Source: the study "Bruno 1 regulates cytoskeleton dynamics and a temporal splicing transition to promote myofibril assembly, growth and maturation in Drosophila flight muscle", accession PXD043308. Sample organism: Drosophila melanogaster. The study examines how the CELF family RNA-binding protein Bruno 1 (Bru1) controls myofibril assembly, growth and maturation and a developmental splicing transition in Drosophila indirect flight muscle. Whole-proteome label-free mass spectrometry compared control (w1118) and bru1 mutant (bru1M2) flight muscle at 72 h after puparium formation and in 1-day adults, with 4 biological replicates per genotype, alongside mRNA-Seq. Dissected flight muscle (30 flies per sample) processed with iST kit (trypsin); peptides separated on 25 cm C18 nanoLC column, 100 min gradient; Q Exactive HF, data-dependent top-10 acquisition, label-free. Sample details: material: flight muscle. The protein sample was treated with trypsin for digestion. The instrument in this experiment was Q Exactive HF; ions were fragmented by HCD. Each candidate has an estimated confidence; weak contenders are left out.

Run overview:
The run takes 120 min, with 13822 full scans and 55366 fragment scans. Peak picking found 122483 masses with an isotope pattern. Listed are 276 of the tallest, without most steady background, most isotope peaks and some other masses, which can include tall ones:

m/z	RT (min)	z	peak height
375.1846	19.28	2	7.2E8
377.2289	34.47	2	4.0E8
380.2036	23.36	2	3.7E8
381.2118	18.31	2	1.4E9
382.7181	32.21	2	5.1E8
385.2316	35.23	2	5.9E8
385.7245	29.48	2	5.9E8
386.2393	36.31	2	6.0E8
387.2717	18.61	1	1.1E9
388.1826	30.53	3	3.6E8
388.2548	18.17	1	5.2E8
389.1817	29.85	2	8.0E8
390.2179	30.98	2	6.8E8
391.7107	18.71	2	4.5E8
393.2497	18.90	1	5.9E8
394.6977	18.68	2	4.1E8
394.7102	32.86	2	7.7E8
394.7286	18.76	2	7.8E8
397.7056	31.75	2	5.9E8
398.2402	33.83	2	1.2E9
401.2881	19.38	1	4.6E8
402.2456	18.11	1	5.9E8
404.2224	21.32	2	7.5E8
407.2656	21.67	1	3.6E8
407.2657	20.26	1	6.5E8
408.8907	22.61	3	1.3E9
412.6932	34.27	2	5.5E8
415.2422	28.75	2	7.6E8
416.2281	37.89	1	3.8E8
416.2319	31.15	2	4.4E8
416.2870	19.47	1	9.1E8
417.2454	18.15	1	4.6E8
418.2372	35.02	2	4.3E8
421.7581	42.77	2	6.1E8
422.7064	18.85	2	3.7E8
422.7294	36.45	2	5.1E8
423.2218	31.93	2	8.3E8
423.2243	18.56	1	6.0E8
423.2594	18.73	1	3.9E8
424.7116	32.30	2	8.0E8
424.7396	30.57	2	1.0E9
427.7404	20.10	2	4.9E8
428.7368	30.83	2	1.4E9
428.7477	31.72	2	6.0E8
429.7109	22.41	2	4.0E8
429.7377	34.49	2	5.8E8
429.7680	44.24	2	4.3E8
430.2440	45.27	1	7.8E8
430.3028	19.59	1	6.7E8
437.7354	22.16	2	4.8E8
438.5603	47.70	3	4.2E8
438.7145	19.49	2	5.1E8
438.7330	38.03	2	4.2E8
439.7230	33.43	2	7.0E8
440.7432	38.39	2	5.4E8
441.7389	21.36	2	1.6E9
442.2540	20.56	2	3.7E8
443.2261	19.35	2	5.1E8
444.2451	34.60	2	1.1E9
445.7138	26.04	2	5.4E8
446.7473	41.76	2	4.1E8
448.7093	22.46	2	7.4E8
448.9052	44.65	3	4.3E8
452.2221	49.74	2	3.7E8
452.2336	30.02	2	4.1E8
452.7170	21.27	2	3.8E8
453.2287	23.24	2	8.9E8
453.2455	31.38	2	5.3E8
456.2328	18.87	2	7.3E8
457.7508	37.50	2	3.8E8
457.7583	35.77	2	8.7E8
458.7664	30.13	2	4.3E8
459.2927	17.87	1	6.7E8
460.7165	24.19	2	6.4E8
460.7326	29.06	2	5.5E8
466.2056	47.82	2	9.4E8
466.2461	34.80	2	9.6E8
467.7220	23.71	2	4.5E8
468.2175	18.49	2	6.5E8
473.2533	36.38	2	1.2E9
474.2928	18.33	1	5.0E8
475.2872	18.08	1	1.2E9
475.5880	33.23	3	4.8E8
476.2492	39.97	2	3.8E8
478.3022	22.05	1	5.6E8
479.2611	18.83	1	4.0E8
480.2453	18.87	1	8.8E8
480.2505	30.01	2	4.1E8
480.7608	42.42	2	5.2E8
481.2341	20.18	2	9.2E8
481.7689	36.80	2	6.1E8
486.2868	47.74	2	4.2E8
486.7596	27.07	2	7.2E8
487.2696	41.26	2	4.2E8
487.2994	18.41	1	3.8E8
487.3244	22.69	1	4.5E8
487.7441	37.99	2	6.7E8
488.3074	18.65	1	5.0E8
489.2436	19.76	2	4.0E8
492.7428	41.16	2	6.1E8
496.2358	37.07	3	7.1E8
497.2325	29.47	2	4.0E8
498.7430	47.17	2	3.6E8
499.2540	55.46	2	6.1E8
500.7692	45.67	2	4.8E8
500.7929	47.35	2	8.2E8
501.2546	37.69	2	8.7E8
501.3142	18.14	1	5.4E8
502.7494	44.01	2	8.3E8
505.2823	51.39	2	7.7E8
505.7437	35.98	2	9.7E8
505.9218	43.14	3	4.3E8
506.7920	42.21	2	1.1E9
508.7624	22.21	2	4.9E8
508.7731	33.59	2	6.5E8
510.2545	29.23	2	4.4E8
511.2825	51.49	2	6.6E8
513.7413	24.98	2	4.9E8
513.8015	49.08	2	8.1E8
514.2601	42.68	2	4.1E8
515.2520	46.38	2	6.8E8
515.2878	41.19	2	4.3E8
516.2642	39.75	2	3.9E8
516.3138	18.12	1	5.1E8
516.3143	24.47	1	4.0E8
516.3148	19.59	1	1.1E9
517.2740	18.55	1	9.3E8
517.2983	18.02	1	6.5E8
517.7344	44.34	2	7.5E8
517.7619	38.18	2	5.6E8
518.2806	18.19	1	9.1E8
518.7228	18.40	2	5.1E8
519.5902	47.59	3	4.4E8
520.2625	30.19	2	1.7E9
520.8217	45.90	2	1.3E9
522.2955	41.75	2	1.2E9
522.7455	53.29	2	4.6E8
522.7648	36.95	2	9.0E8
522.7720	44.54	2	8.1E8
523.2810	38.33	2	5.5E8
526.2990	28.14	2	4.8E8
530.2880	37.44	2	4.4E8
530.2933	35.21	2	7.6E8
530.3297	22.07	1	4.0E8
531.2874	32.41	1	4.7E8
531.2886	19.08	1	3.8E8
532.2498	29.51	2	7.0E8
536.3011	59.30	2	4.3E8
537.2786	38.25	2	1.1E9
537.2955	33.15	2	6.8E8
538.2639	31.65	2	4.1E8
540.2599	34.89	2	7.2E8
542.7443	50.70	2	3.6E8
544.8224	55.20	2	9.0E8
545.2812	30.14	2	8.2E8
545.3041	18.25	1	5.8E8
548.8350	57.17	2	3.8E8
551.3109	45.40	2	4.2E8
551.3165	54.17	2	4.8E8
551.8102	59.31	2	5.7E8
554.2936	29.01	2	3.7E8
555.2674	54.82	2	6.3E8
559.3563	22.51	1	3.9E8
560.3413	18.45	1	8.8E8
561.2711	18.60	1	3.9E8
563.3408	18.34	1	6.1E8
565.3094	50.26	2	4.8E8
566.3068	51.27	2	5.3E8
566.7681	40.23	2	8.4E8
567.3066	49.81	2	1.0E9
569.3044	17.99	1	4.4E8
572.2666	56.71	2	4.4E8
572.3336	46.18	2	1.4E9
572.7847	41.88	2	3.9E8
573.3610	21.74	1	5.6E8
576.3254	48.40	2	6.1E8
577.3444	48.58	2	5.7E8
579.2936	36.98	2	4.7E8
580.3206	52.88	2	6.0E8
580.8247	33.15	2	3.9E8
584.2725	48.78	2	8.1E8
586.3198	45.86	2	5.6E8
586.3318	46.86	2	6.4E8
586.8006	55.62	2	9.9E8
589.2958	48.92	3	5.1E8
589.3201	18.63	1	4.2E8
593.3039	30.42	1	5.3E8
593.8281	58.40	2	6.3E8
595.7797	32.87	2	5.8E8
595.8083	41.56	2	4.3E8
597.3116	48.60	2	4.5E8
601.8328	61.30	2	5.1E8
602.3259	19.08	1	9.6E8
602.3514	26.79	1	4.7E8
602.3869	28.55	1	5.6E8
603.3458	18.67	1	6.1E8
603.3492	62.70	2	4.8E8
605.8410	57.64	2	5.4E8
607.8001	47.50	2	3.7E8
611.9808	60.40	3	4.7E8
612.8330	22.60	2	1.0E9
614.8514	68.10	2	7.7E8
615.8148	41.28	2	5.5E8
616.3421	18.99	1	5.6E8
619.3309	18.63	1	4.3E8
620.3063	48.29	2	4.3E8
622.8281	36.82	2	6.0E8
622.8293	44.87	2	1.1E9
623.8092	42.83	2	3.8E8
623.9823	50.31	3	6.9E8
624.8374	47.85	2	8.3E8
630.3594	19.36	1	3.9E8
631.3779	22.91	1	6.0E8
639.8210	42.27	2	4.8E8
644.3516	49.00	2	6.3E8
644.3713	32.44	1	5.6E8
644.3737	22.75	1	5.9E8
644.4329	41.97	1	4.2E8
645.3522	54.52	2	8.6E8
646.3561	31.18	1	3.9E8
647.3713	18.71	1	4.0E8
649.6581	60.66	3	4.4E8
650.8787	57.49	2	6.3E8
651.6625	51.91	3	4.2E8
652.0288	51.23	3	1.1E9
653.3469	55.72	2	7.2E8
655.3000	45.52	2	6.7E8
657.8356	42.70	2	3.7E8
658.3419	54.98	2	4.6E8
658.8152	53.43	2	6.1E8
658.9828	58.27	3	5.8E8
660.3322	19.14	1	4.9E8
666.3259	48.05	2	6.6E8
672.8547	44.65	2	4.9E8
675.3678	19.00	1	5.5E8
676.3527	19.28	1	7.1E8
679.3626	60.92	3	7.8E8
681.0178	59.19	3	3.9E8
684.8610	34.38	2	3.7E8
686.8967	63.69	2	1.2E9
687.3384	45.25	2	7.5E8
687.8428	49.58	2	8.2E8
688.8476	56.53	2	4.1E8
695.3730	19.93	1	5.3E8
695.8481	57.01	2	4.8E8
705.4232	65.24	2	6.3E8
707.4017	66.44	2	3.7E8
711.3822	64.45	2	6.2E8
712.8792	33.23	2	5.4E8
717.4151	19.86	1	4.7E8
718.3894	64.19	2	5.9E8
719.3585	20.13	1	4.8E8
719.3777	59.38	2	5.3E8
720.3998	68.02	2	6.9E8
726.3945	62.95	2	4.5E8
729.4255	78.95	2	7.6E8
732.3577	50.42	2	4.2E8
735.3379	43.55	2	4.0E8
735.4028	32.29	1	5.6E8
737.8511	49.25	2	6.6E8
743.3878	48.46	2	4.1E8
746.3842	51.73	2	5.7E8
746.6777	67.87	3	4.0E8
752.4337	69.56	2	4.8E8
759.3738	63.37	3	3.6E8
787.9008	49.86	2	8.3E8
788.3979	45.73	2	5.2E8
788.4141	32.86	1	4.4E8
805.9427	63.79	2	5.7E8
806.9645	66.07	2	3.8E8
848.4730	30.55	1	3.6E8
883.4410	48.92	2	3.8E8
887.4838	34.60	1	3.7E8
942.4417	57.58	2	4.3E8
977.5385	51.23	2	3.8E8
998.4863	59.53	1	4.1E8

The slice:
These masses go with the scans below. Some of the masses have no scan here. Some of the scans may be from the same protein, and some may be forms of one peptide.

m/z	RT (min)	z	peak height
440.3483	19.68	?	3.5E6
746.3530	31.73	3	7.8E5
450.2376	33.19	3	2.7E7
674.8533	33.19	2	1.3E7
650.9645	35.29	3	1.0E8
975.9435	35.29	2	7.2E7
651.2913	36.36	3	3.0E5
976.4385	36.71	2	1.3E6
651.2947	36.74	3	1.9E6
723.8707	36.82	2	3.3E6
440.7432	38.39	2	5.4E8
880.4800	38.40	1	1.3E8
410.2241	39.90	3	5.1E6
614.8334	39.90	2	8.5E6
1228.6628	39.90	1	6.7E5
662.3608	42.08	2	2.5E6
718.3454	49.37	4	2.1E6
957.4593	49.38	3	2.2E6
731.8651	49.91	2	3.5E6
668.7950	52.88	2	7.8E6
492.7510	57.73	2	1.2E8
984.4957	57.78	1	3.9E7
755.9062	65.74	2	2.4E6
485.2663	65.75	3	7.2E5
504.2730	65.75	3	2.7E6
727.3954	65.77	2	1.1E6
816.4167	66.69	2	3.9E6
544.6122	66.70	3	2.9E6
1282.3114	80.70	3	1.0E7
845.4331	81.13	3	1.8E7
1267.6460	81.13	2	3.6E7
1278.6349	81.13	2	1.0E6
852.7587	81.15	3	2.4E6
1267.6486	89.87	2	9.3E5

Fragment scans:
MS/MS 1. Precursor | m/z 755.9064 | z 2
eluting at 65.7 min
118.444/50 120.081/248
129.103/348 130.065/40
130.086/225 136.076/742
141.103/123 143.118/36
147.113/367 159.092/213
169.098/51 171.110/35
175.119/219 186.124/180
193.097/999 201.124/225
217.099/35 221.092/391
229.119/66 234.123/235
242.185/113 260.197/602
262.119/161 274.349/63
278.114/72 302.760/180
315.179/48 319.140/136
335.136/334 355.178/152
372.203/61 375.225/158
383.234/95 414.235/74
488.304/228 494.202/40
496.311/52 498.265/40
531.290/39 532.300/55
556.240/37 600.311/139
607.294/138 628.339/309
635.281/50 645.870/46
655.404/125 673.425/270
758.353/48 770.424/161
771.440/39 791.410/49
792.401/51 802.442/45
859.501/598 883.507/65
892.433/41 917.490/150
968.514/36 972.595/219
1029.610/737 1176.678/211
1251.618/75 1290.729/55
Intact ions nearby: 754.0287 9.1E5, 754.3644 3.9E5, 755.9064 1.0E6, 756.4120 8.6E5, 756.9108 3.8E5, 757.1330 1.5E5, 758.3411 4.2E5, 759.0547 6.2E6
Call: GYNFGLWK(cam)LDLK
Reliability: 0.90
Source protein: Voltage-dependent anion-selective channel (porin, Q94920)
Peak assignments: a2 (193.097), imm. Y (136.076), y8 (1029.610), y2 (260.197), y6 (859.501), b2 (221.092), y1 (147.113), y1-H2O (129.103), b3 (335.136), y5 (673.425), imm. F (120.081), int NF-CO (234.123), y4 (488.304), int LD-CO (201.124), y1-NH3 (130.086), y7 (972.595), imm. W (159.092), y9 (1176.678), int NF (262.119), y3 (375.225), int WK(cam)LD (600.311), int NFG (319.140), y2-H2O (242.185), b10 (1251.618), int K(cam)LD (414.235), int YN (278.114), int LD (229.119), int WK(cam) (372.203), y10 (1290.729), b6-NH3 (635.281), y10^2+ (645.870)

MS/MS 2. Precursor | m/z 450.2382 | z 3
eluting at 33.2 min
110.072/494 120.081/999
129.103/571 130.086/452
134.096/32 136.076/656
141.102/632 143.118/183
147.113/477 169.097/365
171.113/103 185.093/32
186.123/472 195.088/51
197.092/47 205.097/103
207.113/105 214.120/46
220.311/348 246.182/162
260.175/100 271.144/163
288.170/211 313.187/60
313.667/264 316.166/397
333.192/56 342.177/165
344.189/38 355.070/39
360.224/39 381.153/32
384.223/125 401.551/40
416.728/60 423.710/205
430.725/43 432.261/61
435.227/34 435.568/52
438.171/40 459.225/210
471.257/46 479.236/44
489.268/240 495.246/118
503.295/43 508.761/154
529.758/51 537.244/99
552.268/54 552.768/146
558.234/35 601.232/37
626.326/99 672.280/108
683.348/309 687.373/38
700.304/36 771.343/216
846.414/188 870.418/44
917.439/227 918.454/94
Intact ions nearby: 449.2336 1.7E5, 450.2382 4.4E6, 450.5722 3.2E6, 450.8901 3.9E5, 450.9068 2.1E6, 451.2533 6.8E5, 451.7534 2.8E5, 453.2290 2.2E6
Call: FK(cam)VAYGHENVK
Reliability: 0.50
Also possible: (cam)-FKVAYGHENVK (confidence 0.40)
Source protein: Voltage-dependent anion-selective channel (porin, Q94920)
Peak assignments (first sequence): imm. F (120.081), imm. Y (136.076), y1-H2O (129.103), imm. H (110.072), y1 (147.113), int NV-CO (186.123), y1-NH3 (130.086), b2-NH3 (316.166), y6 (683.348), y5^2+ (313.667), y4 (489.268), y8^2+ (459.225), y7^2+ (423.710), y7 (846.414), int VA-CO (143.118), y6^2+ (342.177), y2 (246.182), y9^2+ (508.761), b8^2+ (495.246), int VA (171.113), y5 (626.326), b3 (432.261), b2 (333.192), b9^2+ (552.268), int GH (195.088), int NV (214.120), y4-H2O (471.257), b7^2+ (430.725), b4 (503.295), int GHEN (438.171), y3 (360.224), int HEN (381.153)

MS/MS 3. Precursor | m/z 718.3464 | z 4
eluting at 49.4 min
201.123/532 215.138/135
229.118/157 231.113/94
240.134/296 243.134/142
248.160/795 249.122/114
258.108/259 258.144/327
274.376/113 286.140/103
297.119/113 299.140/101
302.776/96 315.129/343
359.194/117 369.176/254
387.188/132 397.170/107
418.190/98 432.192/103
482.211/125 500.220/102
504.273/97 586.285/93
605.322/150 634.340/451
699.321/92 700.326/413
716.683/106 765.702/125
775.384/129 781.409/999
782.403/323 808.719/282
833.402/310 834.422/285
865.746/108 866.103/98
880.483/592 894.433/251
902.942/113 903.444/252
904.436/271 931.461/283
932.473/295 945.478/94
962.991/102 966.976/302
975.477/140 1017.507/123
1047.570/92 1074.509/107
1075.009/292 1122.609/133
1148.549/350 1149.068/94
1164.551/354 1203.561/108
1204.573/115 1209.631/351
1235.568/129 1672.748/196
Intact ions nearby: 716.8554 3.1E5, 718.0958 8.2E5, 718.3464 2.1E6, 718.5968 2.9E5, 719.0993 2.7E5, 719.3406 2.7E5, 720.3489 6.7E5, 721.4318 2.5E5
Call: TSSGIEFNTAGHSNQESGK(cm)VFGSLETK
Reliability: 0.25
Source protein: Voltage-dependent anion-selective channel (porin, Q94920), if the peptide is right
Peak assignments: y7 (781.409), y2 (248.160), y8 (880.483), y6 (634.340), y21^2+ (1148.549), b4-H2O (315.129), int SGI (258.144), int SGI-H2O (240.134), y20^2+ (1075.009), b3-H2O (258.108), y16^2+ (903.444), y16-H2O^2+ (894.433), int SGIE (387.188), y3-H2O (359.194), y24^3+ (865.746)

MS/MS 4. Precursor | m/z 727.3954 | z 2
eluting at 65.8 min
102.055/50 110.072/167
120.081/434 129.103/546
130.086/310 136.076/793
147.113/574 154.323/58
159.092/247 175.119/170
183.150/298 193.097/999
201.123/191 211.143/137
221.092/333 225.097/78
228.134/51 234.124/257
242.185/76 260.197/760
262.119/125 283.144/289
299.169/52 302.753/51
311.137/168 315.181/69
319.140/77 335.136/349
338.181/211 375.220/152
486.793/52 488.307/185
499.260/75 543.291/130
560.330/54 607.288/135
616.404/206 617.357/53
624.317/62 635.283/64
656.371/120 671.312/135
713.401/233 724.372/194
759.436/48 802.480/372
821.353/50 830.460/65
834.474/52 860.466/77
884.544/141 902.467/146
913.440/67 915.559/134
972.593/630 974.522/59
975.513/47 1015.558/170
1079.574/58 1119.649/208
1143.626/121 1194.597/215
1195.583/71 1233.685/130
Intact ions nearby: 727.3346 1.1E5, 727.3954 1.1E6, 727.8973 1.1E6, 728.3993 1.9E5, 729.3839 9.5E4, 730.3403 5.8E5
Compared with scan 1, this peptide measures about 57.02 Da lighter. The peaks in common include that scan's b2, b3, y1, y2, y3 and y4. Shifted by that mass: scan 1's b10 to 1194.597, y5 to 616.404, y6 to 802.480, y7 to 915.559, y8 to 972.593.
Call: GYNFGLWKLDLK
Reliability: 0.99
Source protein: Voltage-dependent anion-selective channel (porin, Q94920)
Peak assignments: a2 (193.097), imm. Y (136.076), y2 (260.197), y8 (972.593), y1 (147.113), y1-H2O (129.103), imm. F (120.081), y6 (802.480), b3 (335.136), b2 (221.092), y1-NH3 (130.086), int NF-CO (234.124), imm. W (159.092), b10 (1194.597), y9 (1119.649), y5 (616.404), y4 (488.307), y3 (375.220), y7 (915.559), y10 (1233.685), int WKLD (543.291), int NF (262.119), int NFG (319.140), y2-H2O (242.185), int WK (315.181), b6-NH3 (635.283), b9 (1079.574), y9^2+ (560.330), y10^2+ (617.357), y8^2+ (486.793), b7-NH3 (821.353)

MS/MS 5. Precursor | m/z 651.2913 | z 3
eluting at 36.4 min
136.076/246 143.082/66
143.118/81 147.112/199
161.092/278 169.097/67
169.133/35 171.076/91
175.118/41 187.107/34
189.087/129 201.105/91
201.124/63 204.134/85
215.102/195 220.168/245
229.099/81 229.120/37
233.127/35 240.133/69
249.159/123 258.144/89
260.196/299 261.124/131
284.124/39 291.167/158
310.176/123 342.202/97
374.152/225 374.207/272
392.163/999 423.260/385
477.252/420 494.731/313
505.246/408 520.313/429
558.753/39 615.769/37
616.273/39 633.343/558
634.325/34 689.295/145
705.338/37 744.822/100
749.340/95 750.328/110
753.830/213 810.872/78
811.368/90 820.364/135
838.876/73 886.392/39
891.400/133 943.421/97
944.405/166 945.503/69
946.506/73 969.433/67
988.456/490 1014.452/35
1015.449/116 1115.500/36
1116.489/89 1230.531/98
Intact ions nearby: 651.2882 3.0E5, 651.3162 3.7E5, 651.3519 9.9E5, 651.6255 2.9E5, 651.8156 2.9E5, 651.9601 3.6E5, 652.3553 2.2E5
Call: TSSGIEFNTAGHSN(deam)QESGK
Reliability: 0.35
Also possible: TSSGIEFNTAGHSNQ(deam)ESGK (confidence 0.30); TSSGIEFN(deam)TAGHSNQESGK (confidence 0.10)
Source protein: Voltage-dependent anion-selective channel (porin, Q94920), if the peptide is right
Peak assignments (first sequence): a2 (161.092), y14^2+ (753.830), y1 (147.112), y9 (944.405), y3 (291.167), y13^2+ (689.295), b2 (189.087), y10 (1015.449), y7 (750.328), y14-H2O^2+ (744.822), y12 (1230.531), b2-H2O (171.076), int SGI (258.144), y11 (1116.489), y2 (204.134), y16^2+ (838.876), int SGI-H2O (240.133), y12^2+ isotope (616.273), y11^2+ (558.753), y12^2+ (615.769), y2-NH3 (187.107)

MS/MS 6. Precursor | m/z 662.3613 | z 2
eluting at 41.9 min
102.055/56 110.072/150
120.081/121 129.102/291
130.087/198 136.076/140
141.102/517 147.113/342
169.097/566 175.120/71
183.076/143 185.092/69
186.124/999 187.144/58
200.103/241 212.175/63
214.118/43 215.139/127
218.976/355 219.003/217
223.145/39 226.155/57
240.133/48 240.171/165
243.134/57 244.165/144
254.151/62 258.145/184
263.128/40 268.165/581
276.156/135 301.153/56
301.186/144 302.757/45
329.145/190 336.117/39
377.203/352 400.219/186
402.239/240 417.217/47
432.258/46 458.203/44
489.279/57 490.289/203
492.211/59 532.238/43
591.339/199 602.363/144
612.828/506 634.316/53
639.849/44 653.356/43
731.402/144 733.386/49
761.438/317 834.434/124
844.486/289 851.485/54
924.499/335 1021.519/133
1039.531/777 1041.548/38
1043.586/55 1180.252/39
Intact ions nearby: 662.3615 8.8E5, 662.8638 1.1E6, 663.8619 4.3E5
Call: VK(cam)DYGLTLTEK
Reliability: 0.75
Source protein: Voltage-dependent anion-selective channel (porin, Q94920), if the peptide is right
Peak assignments: y9 (1039.531), b2-NH3 (268.165), y10^2+ (612.828), y3 (377.203), y1 (147.113), y8 (924.499), y7 (761.438), y1-H2O (129.102), y4 (490.289), y5 (591.339), y1-NH3 (130.087), b3 (400.219), y2-H2O (258.145), imm. Y (136.076), y2 (276.156), y9-H2O (1021.519), int LT (215.139), b7 (834.434), int LT-CO (187.144), imm. E (102.055), int K(cam)D (301.153), b6 (733.386), prec-H2O^2+ (653.356), int DYG (336.117)

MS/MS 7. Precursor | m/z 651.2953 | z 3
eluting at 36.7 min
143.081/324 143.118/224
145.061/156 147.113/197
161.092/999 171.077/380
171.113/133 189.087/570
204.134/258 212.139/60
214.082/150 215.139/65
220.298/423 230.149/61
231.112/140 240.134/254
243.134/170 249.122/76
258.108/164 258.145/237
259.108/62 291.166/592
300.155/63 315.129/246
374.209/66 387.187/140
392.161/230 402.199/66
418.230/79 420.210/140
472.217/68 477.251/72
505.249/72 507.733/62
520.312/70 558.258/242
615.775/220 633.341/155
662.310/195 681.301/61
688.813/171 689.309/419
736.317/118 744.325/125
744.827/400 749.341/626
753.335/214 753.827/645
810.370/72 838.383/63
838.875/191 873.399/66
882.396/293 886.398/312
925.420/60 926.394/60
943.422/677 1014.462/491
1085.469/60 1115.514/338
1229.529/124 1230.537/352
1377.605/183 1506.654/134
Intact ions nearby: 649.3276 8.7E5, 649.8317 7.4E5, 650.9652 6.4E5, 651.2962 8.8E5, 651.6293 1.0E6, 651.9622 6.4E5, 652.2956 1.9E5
Call: TSSGIEFN(deam)TAGHSNQESGK
Reliability: 0.99
Source protein: Voltage-dependent anion-selective channel (porin, Q94920)
Peak assignments: a2 (161.092), y9 (943.422), y14^2+ (753.827), y7 (749.341), y3 (291.166), b2 (189.087), y10 (1014.462), y13^2+ (689.309), y14-H2O^2+ (744.827), b2-H2O (171.077), y12 (1230.537), y11 (1115.514), y8 (886.398), y17^2+ (882.396), y2 (204.134), int SGI-H2O (240.134), b4-H2O (315.129), y11^2+ (558.258), int SGI (258.145), int GI-CO (143.118), y12^2+ (615.775), y1 (147.113), y6 (662.310), y16^2+ (838.875), y13 (1377.605), int IE (243.134), b3-H2O (258.108), int SG (145.061), int SGIE (387.187), y4 (420.210), y14 (1506.654), int GI (171.113), y15^2+ (810.370), y9^2+ (472.217), y4-H2O (402.199), y17-H2O^2+ (873.399), int IE-CO (215.139), int GIE (300.155), y10^2+ (507.733), y9-H2O (925.420), y9-NH3 (926.394)

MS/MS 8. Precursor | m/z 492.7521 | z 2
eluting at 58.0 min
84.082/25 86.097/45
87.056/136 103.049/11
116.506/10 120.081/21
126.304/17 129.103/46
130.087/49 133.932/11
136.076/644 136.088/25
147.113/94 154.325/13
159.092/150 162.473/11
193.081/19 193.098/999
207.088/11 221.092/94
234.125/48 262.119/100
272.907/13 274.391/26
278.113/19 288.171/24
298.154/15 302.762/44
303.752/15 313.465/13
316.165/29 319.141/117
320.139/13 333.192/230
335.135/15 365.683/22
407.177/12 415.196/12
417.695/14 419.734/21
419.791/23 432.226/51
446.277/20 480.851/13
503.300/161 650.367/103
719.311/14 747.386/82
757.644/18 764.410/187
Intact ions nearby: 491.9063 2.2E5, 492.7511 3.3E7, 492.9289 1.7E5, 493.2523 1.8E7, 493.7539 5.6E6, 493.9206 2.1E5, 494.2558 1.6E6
Compared with scan 4, this peptide measures about 469.29 Da lighter. The peaks in common include scan 4's b2, b3 and y1. Moved by the same mass: scan 4's y6 to 333.192 (y2 here), y7 to 446.277 (y3 here), y8 to 503.300 (y4 here), y9 to 650.367 (y5 here), y10 to 764.410 (y6 here).
Call: GYNFGLWK
Reliability: 0.99
Source protein: Voltage-dependent anion-selective channel (porin, Q94920)
Peak assignments: a2 (193.098), imm. Y (136.076), y2 (333.192), y6 (764.410), y4 (503.300), imm. W (159.092), imm. N (87.056), int NFG (319.141), y5 (650.367), int NF (262.119), b2 (221.092), y1 (147.113), y6-NH3 (747.386), int NFGL (432.226), y1-NH3 (130.087), int NF-CO (234.125), y1-H2O (129.103), imm. L/I (86.097), y2-NH3 (316.165), imm. K-NH3 (84.082), imm. F (120.081), y3 (446.277), int YN (278.113), b3 (335.135)

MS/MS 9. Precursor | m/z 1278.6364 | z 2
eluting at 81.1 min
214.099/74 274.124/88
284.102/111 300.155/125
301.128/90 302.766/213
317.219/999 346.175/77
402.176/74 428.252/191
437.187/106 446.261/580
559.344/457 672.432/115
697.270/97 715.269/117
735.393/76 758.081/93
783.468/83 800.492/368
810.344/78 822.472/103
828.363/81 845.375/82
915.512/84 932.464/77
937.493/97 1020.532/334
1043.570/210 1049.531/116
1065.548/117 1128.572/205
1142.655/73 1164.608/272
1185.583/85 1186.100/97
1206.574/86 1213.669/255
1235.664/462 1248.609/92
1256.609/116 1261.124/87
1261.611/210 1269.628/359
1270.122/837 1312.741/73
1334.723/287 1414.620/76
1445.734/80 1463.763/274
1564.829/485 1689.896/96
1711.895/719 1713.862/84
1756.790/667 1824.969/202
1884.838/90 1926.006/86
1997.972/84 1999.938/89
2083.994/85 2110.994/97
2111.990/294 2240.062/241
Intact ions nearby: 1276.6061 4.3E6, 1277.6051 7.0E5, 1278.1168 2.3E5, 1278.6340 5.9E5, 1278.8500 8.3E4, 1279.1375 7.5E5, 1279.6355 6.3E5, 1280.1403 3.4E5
Call: WNTDNTLFTEVAVQDQLLEGLK + a sodium ion in place of a proton (+21.982 Da) (site open)
Reliability: 0.90
Source protein: Voltage-dependent anion-selective channel (porin, Q94920)
Peak assignments: y3 (317.219), prec-NH3^2+ (1270.122), y15 (1711.895), b15 (1756.790), y4 (446.261), y14 (1564.829), y5 (559.344), y7 (800.492), prec-H2O^2+ (1269.628), y18^2+ (1020.532), y13 (1463.763), y11 (1213.669), b19 (2240.062), y9 (1043.570), y20^2+ (1128.572), y16 (1824.969), y4-H2O (428.252), int LEG (300.155), b6-NH3 (715.269), y6 (672.432), b2-NH3 (284.102), b18 (2110.994), b2 (301.128), b16 (1884.838), y17 (1926.006), y21^2+ (1185.583), y8 (915.512), y7-NH3 (783.468), b7 (845.375), b7-NH3 (828.363), y13-H2O (1445.734), b12 (1414.620), b3 (402.176), y12 (1312.741), y10 (1142.655)

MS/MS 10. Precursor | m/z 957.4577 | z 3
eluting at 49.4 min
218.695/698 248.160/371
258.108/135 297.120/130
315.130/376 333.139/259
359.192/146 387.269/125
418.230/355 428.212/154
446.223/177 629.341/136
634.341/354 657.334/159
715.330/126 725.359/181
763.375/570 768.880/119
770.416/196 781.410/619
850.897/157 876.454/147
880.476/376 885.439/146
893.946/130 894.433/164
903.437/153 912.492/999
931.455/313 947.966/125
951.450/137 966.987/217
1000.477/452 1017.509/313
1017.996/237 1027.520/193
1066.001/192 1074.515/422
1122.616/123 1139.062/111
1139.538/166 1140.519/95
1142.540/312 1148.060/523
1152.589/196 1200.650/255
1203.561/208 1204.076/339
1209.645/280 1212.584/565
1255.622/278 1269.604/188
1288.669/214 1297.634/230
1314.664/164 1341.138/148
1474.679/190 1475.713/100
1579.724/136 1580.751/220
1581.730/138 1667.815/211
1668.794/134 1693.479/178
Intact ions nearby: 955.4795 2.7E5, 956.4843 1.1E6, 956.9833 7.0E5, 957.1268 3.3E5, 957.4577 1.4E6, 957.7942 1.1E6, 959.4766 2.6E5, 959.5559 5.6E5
Call: TSSGIEFNTAGHSNQESGK(cm)VFGSLETK
Reliability: 0.35
Source protein: Voltage-dependent anion-selective channel (porin, Q94920), if the peptide is right
Peak assignments: y7 (781.410), b4-H2O (315.130), y8 (880.476), y2 (248.160), a5 (418.230), y6 (634.341), y22-H2O^2+ (1204.076), b4 (333.139), y19^2+ (1017.996), y20-H2O^2+ (1066.001), y23^2+ (1269.604), y13-H2O^2+ (725.359), b5 (446.223), y21-H2O^2+ (1139.538), y16-H2O^2+ (894.433), b5-H2O (428.212), y16^2+ (903.437), y3-H2O (359.192), prec-H2O^3+ (951.450), b3-H2O (258.108), y15 (1668.794)

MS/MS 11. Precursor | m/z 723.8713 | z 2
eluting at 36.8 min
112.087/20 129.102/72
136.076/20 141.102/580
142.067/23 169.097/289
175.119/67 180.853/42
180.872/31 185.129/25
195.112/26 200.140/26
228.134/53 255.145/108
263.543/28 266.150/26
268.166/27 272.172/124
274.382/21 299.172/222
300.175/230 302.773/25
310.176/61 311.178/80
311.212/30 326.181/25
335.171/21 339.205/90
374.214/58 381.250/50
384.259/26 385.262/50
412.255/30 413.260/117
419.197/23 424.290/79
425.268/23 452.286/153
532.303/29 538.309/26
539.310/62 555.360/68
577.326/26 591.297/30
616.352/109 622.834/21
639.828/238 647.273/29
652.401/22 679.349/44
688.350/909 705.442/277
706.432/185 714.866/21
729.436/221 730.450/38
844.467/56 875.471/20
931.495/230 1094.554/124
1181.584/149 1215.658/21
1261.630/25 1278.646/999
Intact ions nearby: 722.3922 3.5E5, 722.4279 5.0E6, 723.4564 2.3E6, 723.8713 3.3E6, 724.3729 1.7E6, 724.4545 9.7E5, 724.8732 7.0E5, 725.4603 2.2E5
Call: APPSYSDLGK(cam)QAR
Reliability: 0.75
Source protein: Voltage-dependent anion-selective channel (porin, Q94920), if the peptide is right
Peak assignments: y11 (1278.646), y12^2+ (688.350), a2 (141.102), b2 (169.097), y11^2+ (639.828), y8 (931.495), y6 (729.436), y10 (1181.584), y9 (1094.554), y5 (616.352), y1 (175.119), y3 (374.214), y7 (844.467), y12-H2O^2+ (679.349), y10^2+ (591.297), b3 (266.150), int PP (195.112), b4-H2O (335.171), prec-H2O^2+ (714.866), imm. Y (136.076), imm. R-NH3 (112.087)

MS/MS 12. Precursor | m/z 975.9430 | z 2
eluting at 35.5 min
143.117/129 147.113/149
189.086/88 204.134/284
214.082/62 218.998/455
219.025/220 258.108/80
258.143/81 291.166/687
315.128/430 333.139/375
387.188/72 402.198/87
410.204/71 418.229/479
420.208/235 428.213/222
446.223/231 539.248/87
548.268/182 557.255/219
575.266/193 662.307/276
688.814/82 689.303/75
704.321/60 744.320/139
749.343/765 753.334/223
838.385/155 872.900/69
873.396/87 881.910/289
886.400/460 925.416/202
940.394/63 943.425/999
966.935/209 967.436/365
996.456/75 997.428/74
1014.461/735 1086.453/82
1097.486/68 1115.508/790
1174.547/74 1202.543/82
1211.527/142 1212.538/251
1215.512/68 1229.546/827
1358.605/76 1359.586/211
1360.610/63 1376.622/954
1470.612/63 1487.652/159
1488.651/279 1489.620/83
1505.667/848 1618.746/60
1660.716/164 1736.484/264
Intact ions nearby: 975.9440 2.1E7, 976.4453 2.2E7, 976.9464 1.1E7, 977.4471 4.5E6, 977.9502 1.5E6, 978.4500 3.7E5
Relative to scan 7, the neutral mass is about 0.99 Da lighter. The peaks in common include that scan's y3, y4, y6, y7, y8, y9, y10 and y11. Shifted by that mass, divided by the ion's charge: scan 7's y12 to 1229.546, y13 to 1376.622, y13^2+ to 688.814, y14 to 1505.667, y14^2+ to 753.334.
Call: TSSGIEFNTAGHSNQESGK
Reliability: 0.99
Source protein: Voltage-dependent anion-selective channel (porin, Q94920)
Peak assignments: y9 (943.425), y13 (1376.622), y14 (1505.667), y12 (1229.546), y11 (1115.508), y7 (749.343), y10 (1014.461), y3 (291.166), a5 (418.229), y8 (886.400), b4-H2O (315.128), b4 (333.139), prec-NH3^2+ (967.436), y17^2+ (881.910), y2 (204.134), y14-NH3 (1488.651), y6 (662.307), y12-NH3 (1212.538), y4 (420.208), b5 (446.223), y14^2+ (753.334), b5-H2O (428.213), b6-H2O (557.255), y13-NH3 (1359.586), prec-H2O^2+ (966.935), y18^2+ (925.416), b6 (575.266), y5 (548.268), b16 (1660.716), y14-H2O (1487.652), y16^2+ (838.385), y1 (147.113), y12-H2O (1211.527), y14-H2O^2+ (744.320), b2 (189.086), y17-NH3^2+ (873.396), y4-H2O (402.198), b12 (1202.543), y13^2+ (688.814), int SGI (258.143), b3-H2O (258.108), y13-H2O (1358.605), y10-H2O (996.456), y10-NH3 (997.428), a12 (1174.547), int SGIE (387.188), y17-H2O^2+ (872.900), y11-H2O (1097.486), y15 (1618.746), b7-H2O (704.321)

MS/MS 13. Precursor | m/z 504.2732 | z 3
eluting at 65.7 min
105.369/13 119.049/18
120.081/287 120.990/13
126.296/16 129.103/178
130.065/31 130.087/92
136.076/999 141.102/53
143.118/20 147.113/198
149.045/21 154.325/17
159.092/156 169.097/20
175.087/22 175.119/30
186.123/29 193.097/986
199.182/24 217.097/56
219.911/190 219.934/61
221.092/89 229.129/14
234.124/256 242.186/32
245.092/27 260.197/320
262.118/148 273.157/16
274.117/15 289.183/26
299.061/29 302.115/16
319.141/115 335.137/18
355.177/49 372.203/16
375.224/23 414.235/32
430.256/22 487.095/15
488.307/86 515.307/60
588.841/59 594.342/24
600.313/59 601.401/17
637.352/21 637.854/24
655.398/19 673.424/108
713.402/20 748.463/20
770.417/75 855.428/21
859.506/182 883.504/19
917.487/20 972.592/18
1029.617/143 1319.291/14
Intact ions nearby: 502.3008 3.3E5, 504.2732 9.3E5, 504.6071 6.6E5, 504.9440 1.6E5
Same neutral mass as scan 1, in a different charge state and at about the same time. Recurring here: scan 1's y1, y2, y3, y4, y5, y6, y7 and y8.
Call: GYNFGLWK(cam)LDLK
Reliability: 0.90
Source protein: Voltage-dependent anion-selective channel (porin, Q94920)
Peak assignments: imm. Y (136.076), a2 (193.097), y2 (260.197), imm. F (120.081), int NF-CO (234.124), y1 (147.113), y6 (859.506), y1-H2O (129.103), imm. W (159.092), int NF (262.118), y8 (1029.617), int NFG (319.141), y5 (673.424), y1-NH3 (130.087), b2 (221.092), y4 (488.307), y8^2+ (515.307), y9^2+ (588.841), int WK(cam)LD (600.313), y2-H2O (242.186), int K(cam)LD (414.235), y10-NH3^2+ isotope (637.854), y3 (375.224), y6^2+ (430.256), y10-NH3^2+ (637.352), y7 (972.592), b3 (335.137), int WK(cam) (372.203)

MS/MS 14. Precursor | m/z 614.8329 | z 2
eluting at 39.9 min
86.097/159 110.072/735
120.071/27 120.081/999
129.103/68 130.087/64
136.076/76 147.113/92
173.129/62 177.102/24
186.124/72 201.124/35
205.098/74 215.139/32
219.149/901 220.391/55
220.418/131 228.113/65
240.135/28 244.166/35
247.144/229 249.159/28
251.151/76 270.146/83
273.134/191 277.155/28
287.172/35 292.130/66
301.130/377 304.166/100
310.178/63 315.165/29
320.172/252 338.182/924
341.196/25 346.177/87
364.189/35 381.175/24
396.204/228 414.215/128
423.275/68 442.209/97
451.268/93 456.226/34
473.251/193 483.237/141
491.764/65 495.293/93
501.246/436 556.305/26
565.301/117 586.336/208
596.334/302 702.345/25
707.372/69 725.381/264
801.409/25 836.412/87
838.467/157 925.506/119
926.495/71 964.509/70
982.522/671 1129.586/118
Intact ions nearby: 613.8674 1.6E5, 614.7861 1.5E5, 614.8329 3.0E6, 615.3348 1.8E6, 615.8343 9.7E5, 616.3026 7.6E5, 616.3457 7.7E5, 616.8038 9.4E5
Call: VFGSLETK(cam)YK
Reliability: 0.90
Source protein: Voltage-dependent anion-selective channel (porin, Q94920)
Peak assignments: imm. F (120.081), a2 (219.149), y8 (982.522), y4 (596.334), y5 (725.381), b2 (247.144), imm. L/I (86.097), y6 (838.467), y7 (925.506), y9 (1129.586), y9^2+ (565.301), b3 (304.166), y3 (495.293), y1 (147.113), imm. Y (136.076), int FG (205.098), y8-H2O (964.509), y5-H2O (707.372), y1-H2O (129.103), int FGS (292.130), y8^2+ (491.764), y1-NH3 (130.087), y2 (310.178), int SL-CO (173.129), int SL (201.124), int TK(cam) (287.172), int FG-CO (177.102)

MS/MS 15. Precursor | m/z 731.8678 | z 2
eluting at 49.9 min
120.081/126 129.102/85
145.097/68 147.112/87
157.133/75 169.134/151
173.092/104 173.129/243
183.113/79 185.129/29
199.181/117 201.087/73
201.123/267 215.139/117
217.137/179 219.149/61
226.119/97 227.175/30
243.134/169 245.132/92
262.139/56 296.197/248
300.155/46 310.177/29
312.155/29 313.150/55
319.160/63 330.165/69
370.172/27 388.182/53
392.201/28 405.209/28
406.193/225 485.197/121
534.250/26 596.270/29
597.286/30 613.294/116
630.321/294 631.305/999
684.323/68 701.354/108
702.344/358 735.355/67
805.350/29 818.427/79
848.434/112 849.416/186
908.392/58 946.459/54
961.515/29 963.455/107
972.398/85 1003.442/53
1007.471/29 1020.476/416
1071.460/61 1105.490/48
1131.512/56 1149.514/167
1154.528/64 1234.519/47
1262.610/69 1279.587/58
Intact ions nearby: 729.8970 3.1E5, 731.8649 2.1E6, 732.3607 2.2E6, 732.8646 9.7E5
Call: LSLEGNFAPQSGN(deam)K
Reliability: 0.99
Source protein: Voltage-dependent anion-selective channel (porin, Q94920)
Peak assignments: y6 (631.305), y10 (1020.476), y7 (702.344), b2 (201.123), b3-H2O (296.197), a2 (173.129), y4 (406.193), y8 (849.416), int LE (243.134), y11 (1149.514), imm. F (120.081), int PQSGN(deam) (485.197), int LE-CO (215.139), y6-H2O (613.294), y9 (963.455), int PQ (226.119), y1 (147.112), y1-H2O (129.102), b2-H2O (183.113), int SLE (330.165), y12 (1262.610), y7-H2O (684.323), y3 (319.160), y2 (262.139), y11-H2O (1131.512), int PQS (313.150), y4-H2O (388.182), y10-NH3 (1003.442), int LEG (300.155), b6-NH3 (597.286), int SLE-H2O (312.155), int PQSG (370.172), y5 (534.250)

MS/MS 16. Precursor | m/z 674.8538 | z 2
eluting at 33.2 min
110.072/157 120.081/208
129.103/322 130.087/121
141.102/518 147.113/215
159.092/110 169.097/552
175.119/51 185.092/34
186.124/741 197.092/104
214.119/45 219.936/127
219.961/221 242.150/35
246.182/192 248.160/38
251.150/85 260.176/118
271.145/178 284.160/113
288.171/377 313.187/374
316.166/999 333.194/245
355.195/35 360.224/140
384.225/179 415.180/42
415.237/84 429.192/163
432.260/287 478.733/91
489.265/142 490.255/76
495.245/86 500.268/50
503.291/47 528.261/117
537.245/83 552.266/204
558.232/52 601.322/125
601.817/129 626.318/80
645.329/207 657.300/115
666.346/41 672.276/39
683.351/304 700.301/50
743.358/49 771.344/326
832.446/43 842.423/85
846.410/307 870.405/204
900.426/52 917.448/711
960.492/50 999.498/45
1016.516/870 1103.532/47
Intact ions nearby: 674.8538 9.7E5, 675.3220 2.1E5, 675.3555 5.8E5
Call: FK(cam)VAYGHENVK
Reliability: 0.75
Source protein: Voltage-dependent anion-selective channel (porin, Q94920), if the peptide is right
Peak assignments: b2-NH3 (316.166), y9 (1016.516), int NV-CO (186.124), y8 (917.448), y1-H2O (129.103), y7 (846.410), y6 (683.351), b3 (432.260), b2 (333.194), y1 (147.113), imm. F (120.081), b9^2+ (552.266), y2 (246.182), imm. H (110.072), y4 (489.265), y3 (360.224), y10^2+ (601.322), y1-NH3 (130.087), b8^2+ (495.245), b7-H2O (842.423), b3-NH3 (415.237), y5 (626.318), y8-NH3 (900.426), b9 (1103.532), b4 (503.291), y9-NH3 (999.498), int NV (214.119), prec-NH3^2+ (666.346)

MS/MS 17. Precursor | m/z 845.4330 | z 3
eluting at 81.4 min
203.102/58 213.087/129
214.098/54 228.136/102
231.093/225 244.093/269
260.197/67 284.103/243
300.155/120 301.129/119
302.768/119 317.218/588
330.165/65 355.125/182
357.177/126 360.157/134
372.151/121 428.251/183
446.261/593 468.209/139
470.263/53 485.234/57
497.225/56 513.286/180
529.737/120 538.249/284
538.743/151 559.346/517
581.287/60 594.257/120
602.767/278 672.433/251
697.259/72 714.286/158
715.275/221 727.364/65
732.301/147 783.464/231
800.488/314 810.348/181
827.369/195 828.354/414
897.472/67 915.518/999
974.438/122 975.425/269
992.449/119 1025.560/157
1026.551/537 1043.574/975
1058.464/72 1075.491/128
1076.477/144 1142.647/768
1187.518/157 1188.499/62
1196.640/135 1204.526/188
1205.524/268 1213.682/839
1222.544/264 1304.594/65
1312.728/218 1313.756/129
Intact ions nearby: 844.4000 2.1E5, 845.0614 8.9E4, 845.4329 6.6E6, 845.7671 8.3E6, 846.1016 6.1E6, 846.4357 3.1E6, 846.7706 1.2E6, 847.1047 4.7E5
Compared with scan 9, the neutral mass is about 21.98 Da lighter. Shared peaks include scan 9's y4, y5, y6, y7, y8, y9, y10 and y11.
Call: WNTDNTLFTEVAVQDQLLEGLK
Reliability: 0.99
Source protein: Voltage-dependent anion-selective channel (porin, Q94920)
Peak assignments: y8 (915.518), y9 (1043.574), y11 (1213.682), y10 (1142.647), y4 (446.261), y3 (317.218), y9-NH3 (1026.551), y5 (559.346), b7-NH3 (828.354), y7 (800.488), b8-NH3 (975.425), int QD (244.093), b10-NH3 (1205.524), b10 (1222.544), y6 (672.433), b2-NH3 (284.103), y7-NH3 (783.464), b6-NH3 (715.275), b7-H2O (827.369), b10-H2O (1204.526), y4-H2O (428.251), y9-H2O^2+ (513.286), b6-H2O (714.286), y9-H2O (1025.560), b6 (732.301), b9-NH3 (1076.477), y11-NH3 (1196.640), b9-H2O (1075.491), int DQL (357.177), b8-H2O (974.438), int QDQ (372.151), int EVA (300.155), b2 (301.129), b8 (992.449), int VQ (228.136), y2 (260.197), int TEV (330.165), b11-NH3 (1304.594), int QDQL (485.234), int DQLL (470.263)

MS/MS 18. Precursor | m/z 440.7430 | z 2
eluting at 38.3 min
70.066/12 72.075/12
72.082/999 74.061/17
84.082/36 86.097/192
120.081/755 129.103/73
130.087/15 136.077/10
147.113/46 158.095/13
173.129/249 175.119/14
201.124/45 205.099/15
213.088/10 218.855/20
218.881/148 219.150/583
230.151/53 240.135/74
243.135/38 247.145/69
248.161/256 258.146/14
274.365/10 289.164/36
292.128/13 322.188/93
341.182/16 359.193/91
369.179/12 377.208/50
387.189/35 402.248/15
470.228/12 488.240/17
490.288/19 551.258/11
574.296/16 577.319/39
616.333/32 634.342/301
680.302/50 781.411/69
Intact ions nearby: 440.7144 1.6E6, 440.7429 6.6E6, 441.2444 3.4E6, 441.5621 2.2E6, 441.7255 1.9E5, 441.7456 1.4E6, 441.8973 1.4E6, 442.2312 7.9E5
Against scan 14, the neutral mass is about 348.18 Da lighter. The peaks in common include scan 14's b2 and y1. Shifted by that mass: that scan's y4 to 248.161 (y2 here), y5 to 377.208 (y3 here), y6 to 490.288 (y4 here), y7 to 577.319 (y5 here), y8 to 634.342 (y6 here).
Call: VFGSLETK
Reliability: 0.99
Source protein: Voltage-dependent anion-selective channel (porin, Q94920)
Peak assignments: imm. V (72.082), imm. F (120.081), a2 (219.150), y6 (634.342), y2 (248.161), int SL-CO (173.129), imm. L/I (86.097), y3-H2O (359.193), int GSL-H2O (240.135), y1-H2O (129.103), y7 (781.411), b2 (247.145), y2-H2O (230.151), y3 (377.208), y1 (147.113), int SL (201.124), y5 (577.319), int LE (243.135), imm. K-NH3 (84.082), y5^2+ (289.164), int GSLE (387.189), y6-H2O (616.333), y4 (490.288), imm. T (74.061), int FG (205.099), y1-NH3 (130.087), int GSL (258.146), int FGS (292.128)

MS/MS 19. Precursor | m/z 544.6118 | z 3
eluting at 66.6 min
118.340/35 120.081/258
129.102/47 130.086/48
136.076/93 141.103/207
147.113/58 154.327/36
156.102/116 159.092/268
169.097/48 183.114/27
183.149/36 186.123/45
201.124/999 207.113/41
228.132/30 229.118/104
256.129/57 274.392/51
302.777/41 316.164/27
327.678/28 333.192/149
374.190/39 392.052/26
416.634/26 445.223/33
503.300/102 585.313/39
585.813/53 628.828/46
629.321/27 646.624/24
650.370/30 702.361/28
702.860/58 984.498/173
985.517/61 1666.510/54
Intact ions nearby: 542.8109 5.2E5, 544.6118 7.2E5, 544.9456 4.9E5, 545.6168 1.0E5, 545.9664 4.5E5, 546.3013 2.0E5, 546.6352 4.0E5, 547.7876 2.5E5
Relative to scan 8, this peptide measures about 647.32 Da heavier. Shared peaks include that scan's y1, y2, y4 and y5.
Call: DIFSK(cam)GYNFGLWK
Reliability: 0.75
Source protein: Voltage-dependent anion-selective channel (porin, Q94920), if the peptide is right
Peak assignments: a2 (201.124), imm. W (159.092), imm. F (120.081), y8 (984.498), y2 (333.192), b2 (229.118), y4 (503.300), imm. Y (136.076), y1 (147.113), y9^2+ isotope (585.813), y1-NH3 (130.086), y1-H2O (129.102), y10^2+ (628.828), y9^2+ (585.313), y5 (650.370), y11^2+ (702.361), y2-NH3 (316.164)

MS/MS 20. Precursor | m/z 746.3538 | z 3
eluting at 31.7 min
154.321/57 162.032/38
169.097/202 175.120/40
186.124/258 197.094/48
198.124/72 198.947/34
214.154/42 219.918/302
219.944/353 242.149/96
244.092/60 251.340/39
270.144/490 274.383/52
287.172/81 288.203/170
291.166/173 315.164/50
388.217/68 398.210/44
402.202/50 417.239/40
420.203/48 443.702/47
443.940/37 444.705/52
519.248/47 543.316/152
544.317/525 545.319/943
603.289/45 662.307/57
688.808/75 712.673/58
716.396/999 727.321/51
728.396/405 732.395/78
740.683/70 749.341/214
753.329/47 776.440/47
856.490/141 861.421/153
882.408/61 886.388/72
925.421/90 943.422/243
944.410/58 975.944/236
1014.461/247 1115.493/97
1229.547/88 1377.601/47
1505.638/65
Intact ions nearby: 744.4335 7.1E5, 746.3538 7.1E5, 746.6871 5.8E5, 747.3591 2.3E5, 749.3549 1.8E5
Against scan 12, this peptide measures about 286.17 Da heavier. Recurring here: scan 12's y9, y10, y11, y12, y13^2+, y14, y14^2+ and y18^2+. Moved by the same mass: scan 12's b5 to 732.395 (b7 here), b6 to 861.421 (b8 here).
Call: TK(cam)TSSGIEFNTAGHSNQESGK
Reliability: 0.70
Source protein: Voltage-dependent anion-selective channel (porin, Q94920), if the peptide is right
Peak assignments: b2-NH3 (270.144), y2-H2O (186.124), y10 (1014.461), y9 (943.422), y19^2+ (975.944), y7 (749.341), y3 (291.166), b8 (861.421), y11 (1115.493), y18^2+ (925.421), y12 (1229.547), b2 (287.172), b7 (732.395), y13^2+ (688.808), y8 (886.388), prec-NH3^3+ (740.683), b3 (388.217), y14 (1505.638), y6 (662.307), y4-H2O (402.202), y4 (420.203), y8^2+ (443.702), y14^2+ (753.329), b11-H2O^2+ (603.289)

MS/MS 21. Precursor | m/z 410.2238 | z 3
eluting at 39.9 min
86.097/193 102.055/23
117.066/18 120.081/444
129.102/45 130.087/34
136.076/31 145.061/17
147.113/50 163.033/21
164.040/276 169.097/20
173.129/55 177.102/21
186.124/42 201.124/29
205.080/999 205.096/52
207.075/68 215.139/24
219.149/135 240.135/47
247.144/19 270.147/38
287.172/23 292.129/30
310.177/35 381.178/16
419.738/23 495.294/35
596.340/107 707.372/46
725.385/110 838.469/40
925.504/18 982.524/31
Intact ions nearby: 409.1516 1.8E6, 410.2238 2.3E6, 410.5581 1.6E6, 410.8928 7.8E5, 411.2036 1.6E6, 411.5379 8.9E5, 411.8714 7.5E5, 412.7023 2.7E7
The same neutral mass as scan 14, at another charge and at about the same time. The peaks in common include scan 14's y1, y2, y3, y4, y5, y6, y7 and y8.
Call: VFGSLETK(cam)YK
Reliability: 0.90
Source protein: Voltage-dependent anion-selective channel (porin, Q94920)
Peak assignments: imm. F (120.081), imm. L/I (86.097), a2 (219.149), y5 (725.385), y4 (596.340), int SL-CO (173.129), int FG (205.096), y1 (147.113), y5-H2O (707.372), y1-H2O (129.102), y6 (838.469), y2 (310.177), y3 (495.294), y1-NH3 (130.087), imm. Y (136.076), y8 (982.524), int FGS (292.129), int SL (201.124), imm. E (102.055), y6^2+ (419.738), int TK(cam) (287.172), int FG-CO (177.102), b2 (247.144), int GS-CO (117.066), y7 (925.504), int GS (145.061)

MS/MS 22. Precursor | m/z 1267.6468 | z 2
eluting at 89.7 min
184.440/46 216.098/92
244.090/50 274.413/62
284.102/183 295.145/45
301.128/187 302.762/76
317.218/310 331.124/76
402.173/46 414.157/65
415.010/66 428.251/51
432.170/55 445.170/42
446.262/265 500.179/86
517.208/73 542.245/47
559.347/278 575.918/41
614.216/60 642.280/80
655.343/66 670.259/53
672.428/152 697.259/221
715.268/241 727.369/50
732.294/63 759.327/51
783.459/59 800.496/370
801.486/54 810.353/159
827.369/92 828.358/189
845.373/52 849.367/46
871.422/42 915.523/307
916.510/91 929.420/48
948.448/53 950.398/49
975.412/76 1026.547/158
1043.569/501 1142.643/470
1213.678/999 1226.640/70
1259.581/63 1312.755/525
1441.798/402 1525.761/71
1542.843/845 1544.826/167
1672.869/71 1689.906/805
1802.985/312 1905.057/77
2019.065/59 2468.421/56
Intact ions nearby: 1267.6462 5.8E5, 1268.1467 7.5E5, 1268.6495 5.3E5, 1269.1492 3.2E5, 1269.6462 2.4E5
Same neutral mass as scan 17, in a different charge state, but 8 min later. Shared peaks include scan 17's y4, y5, y6, y7, y8, y9, y10 and y11.
Call: WNTDNTLFTEVAVQDQLLEGLK
Reliability: 0.99
Source protein: Voltage-dependent anion-selective channel (porin, Q94920)
Peak assignments: y11 (1213.678), y14 (1542.843), y15 (1689.906), y12 (1312.755), y9 (1043.569), y10 (1142.643), y13 (1441.798), y7 (800.496), y16 (1802.985), y3 (317.218), y8 (915.523), y5 (559.347), y4 (446.262), b6-NH3 (715.268), b7-NH3 (828.358), b2 (301.128), b2-NH3 (284.102), y9-NH3 (1026.547), y6 (672.428), int NT (216.098), b7-H2O (827.369), b4-NH3 (500.179), int NTD (331.124), b8-NH3 (975.412), b4 (517.208), y15-NH3 (1672.869), b6 (732.294), b5-NH3 (614.216), y7-NH3 (783.459), int TDNT (432.170), b7 (845.373), y4-H2O (428.251), b3 (402.173), int NTDN (445.170)

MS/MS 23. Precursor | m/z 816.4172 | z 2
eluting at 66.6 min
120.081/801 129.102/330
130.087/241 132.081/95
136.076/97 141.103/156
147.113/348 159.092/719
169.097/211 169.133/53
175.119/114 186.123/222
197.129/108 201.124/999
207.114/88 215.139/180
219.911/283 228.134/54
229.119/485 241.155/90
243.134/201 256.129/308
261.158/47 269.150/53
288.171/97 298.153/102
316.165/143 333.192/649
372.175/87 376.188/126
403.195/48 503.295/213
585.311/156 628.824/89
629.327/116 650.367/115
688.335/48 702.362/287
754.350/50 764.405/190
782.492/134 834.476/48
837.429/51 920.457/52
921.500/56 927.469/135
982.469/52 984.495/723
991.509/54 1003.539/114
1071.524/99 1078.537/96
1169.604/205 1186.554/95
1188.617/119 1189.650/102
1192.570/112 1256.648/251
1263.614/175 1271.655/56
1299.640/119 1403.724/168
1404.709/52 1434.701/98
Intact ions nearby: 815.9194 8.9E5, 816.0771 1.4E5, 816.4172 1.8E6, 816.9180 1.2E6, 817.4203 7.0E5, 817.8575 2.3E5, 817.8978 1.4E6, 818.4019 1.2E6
Against scan 8, the neutral mass is about 647.33 Da heavier. The peaks in common include that scan's y1, y2, y4, y5 and y6. Shifted by that mass: scan 8's b3 to 982.469 (b8 here).
Call: DIFSK(cam)GYNFGLWK
Reliability: 0.90
Source protein: Voltage-dependent anion-selective channel (porin, Q94920)
Peak assignments: a2 (201.124), imm. F (120.081), y8 (984.495), imm. W (159.092), y2 (333.192), b2 (229.119), y1 (147.113), y1-H2O (129.102), y11^2+ (702.362), y10 (1256.648), y1-NH3 (130.087), y4 (503.295), y9 (1169.604), y6 (764.405), y11 (1403.724), y9^2+ (585.311), y2-NH3 (316.165), y7 (927.469), b3 (376.188), b11 (1299.640), y10^2+ isotope (629.327), y5 (650.367), imm. Y (136.076), b10 (1186.554), y10^2+ (628.824), b8 (982.469), b6-NH3 (688.335), int IF (261.158)

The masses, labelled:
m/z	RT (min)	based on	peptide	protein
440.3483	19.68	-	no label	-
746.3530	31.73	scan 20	TK(cam)TSSGIEFNTAGHSNQESGK (uncertain)	porin, if the peptide is right
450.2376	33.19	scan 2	FK(cam)VAYGHENVK (site uncertain)	porin
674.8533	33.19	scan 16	FK(cam)VAYGHENVK (uncertain)	porin, if the peptide is right
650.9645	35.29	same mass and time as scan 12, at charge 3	TSSGIEFNTAGHSNQESGK	porin
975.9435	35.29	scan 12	TSSGIEFNTAGHSNQESGK	porin
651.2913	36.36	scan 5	TSSGIEFNTAGHSN(deam)QESGK (only a guess)	porin, if the peptide is right
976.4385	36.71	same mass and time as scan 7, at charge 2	TSSGIEFN(deam)TAGHSNQESGK	porin
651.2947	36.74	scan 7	TSSGIEFN(deam)TAGHSNQESGK	porin
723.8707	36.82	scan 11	APPSYSDLGK(cam)QAR (uncertain)	porin, if the peptide is right
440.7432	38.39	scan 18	VFGSLETK	porin
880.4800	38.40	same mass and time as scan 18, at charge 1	VFGSLETK	porin
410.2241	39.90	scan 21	VFGSLETK(cam)YK	porin
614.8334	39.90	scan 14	VFGSLETK(cam)YK	porin
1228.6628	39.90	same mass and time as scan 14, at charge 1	VFGSLETK(cam)YK	porin
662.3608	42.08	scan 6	VK(cam)DYGLTLTEK (uncertain)	porin, if the peptide is right
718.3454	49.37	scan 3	TSSGIEFNTAGHSNQESGK(cm)VFGSLETK (only a guess)	porin, if the peptide is right
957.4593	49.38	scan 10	TSSGIEFNTAGHSNQESGK(cm)VFGSLETK (only a guess)	porin, if the peptide is right
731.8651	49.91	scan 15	LSLEGNFAPQSGN(deam)K	porin
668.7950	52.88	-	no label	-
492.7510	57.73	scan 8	GYNFGLWK	porin
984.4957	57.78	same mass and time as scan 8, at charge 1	GYNFGLWK	porin
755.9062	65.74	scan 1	GYNFGLWK(cam)LDLK	porin
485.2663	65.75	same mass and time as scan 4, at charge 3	GYNFGLWKLDLK	porin
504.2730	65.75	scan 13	GYNFGLWK(cam)LDLK	porin
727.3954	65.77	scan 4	GYNFGLWKLDLK	porin
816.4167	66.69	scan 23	DIFSK(cam)GYNFGLWK	porin
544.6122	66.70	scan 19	DIFSK(cam)GYNFGLWK (uncertain)	porin, if the peptide is right
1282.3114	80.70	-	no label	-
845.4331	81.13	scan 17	WNTDNTLFTEVAVQDQLLEGLK	porin
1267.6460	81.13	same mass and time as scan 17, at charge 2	WNTDNTLFTEVAVQDQLLEGLK	porin
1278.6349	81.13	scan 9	WNTDNTLFTEVAVQDQLLEGLK with a sodium ion in place of a proton (+21.982 Da); the site is not settled	porin
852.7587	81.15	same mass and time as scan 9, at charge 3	WNTDNTLFTEVAVQDQLLEGLK with a sodium ion in place of a proton (+21.982 Da); the site is not settled	porin
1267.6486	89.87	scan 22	WNTDNTLFTEVAVQDQLLEGLK	porin

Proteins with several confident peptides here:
- Scans 1, 2, 4, 7, 8, 9, 12, 13, 14, 15, 17, 18, 21, 22 and 23: 9 peptides of Voltage-dependent anion-selective channel (porin, Q94920). These scans cover residues 15-31, 34-62, 74-109 and 113-123 of its 282 residues. Scans 3, 5, 6, 10, 11, 16, 19 and 20 may belong here too.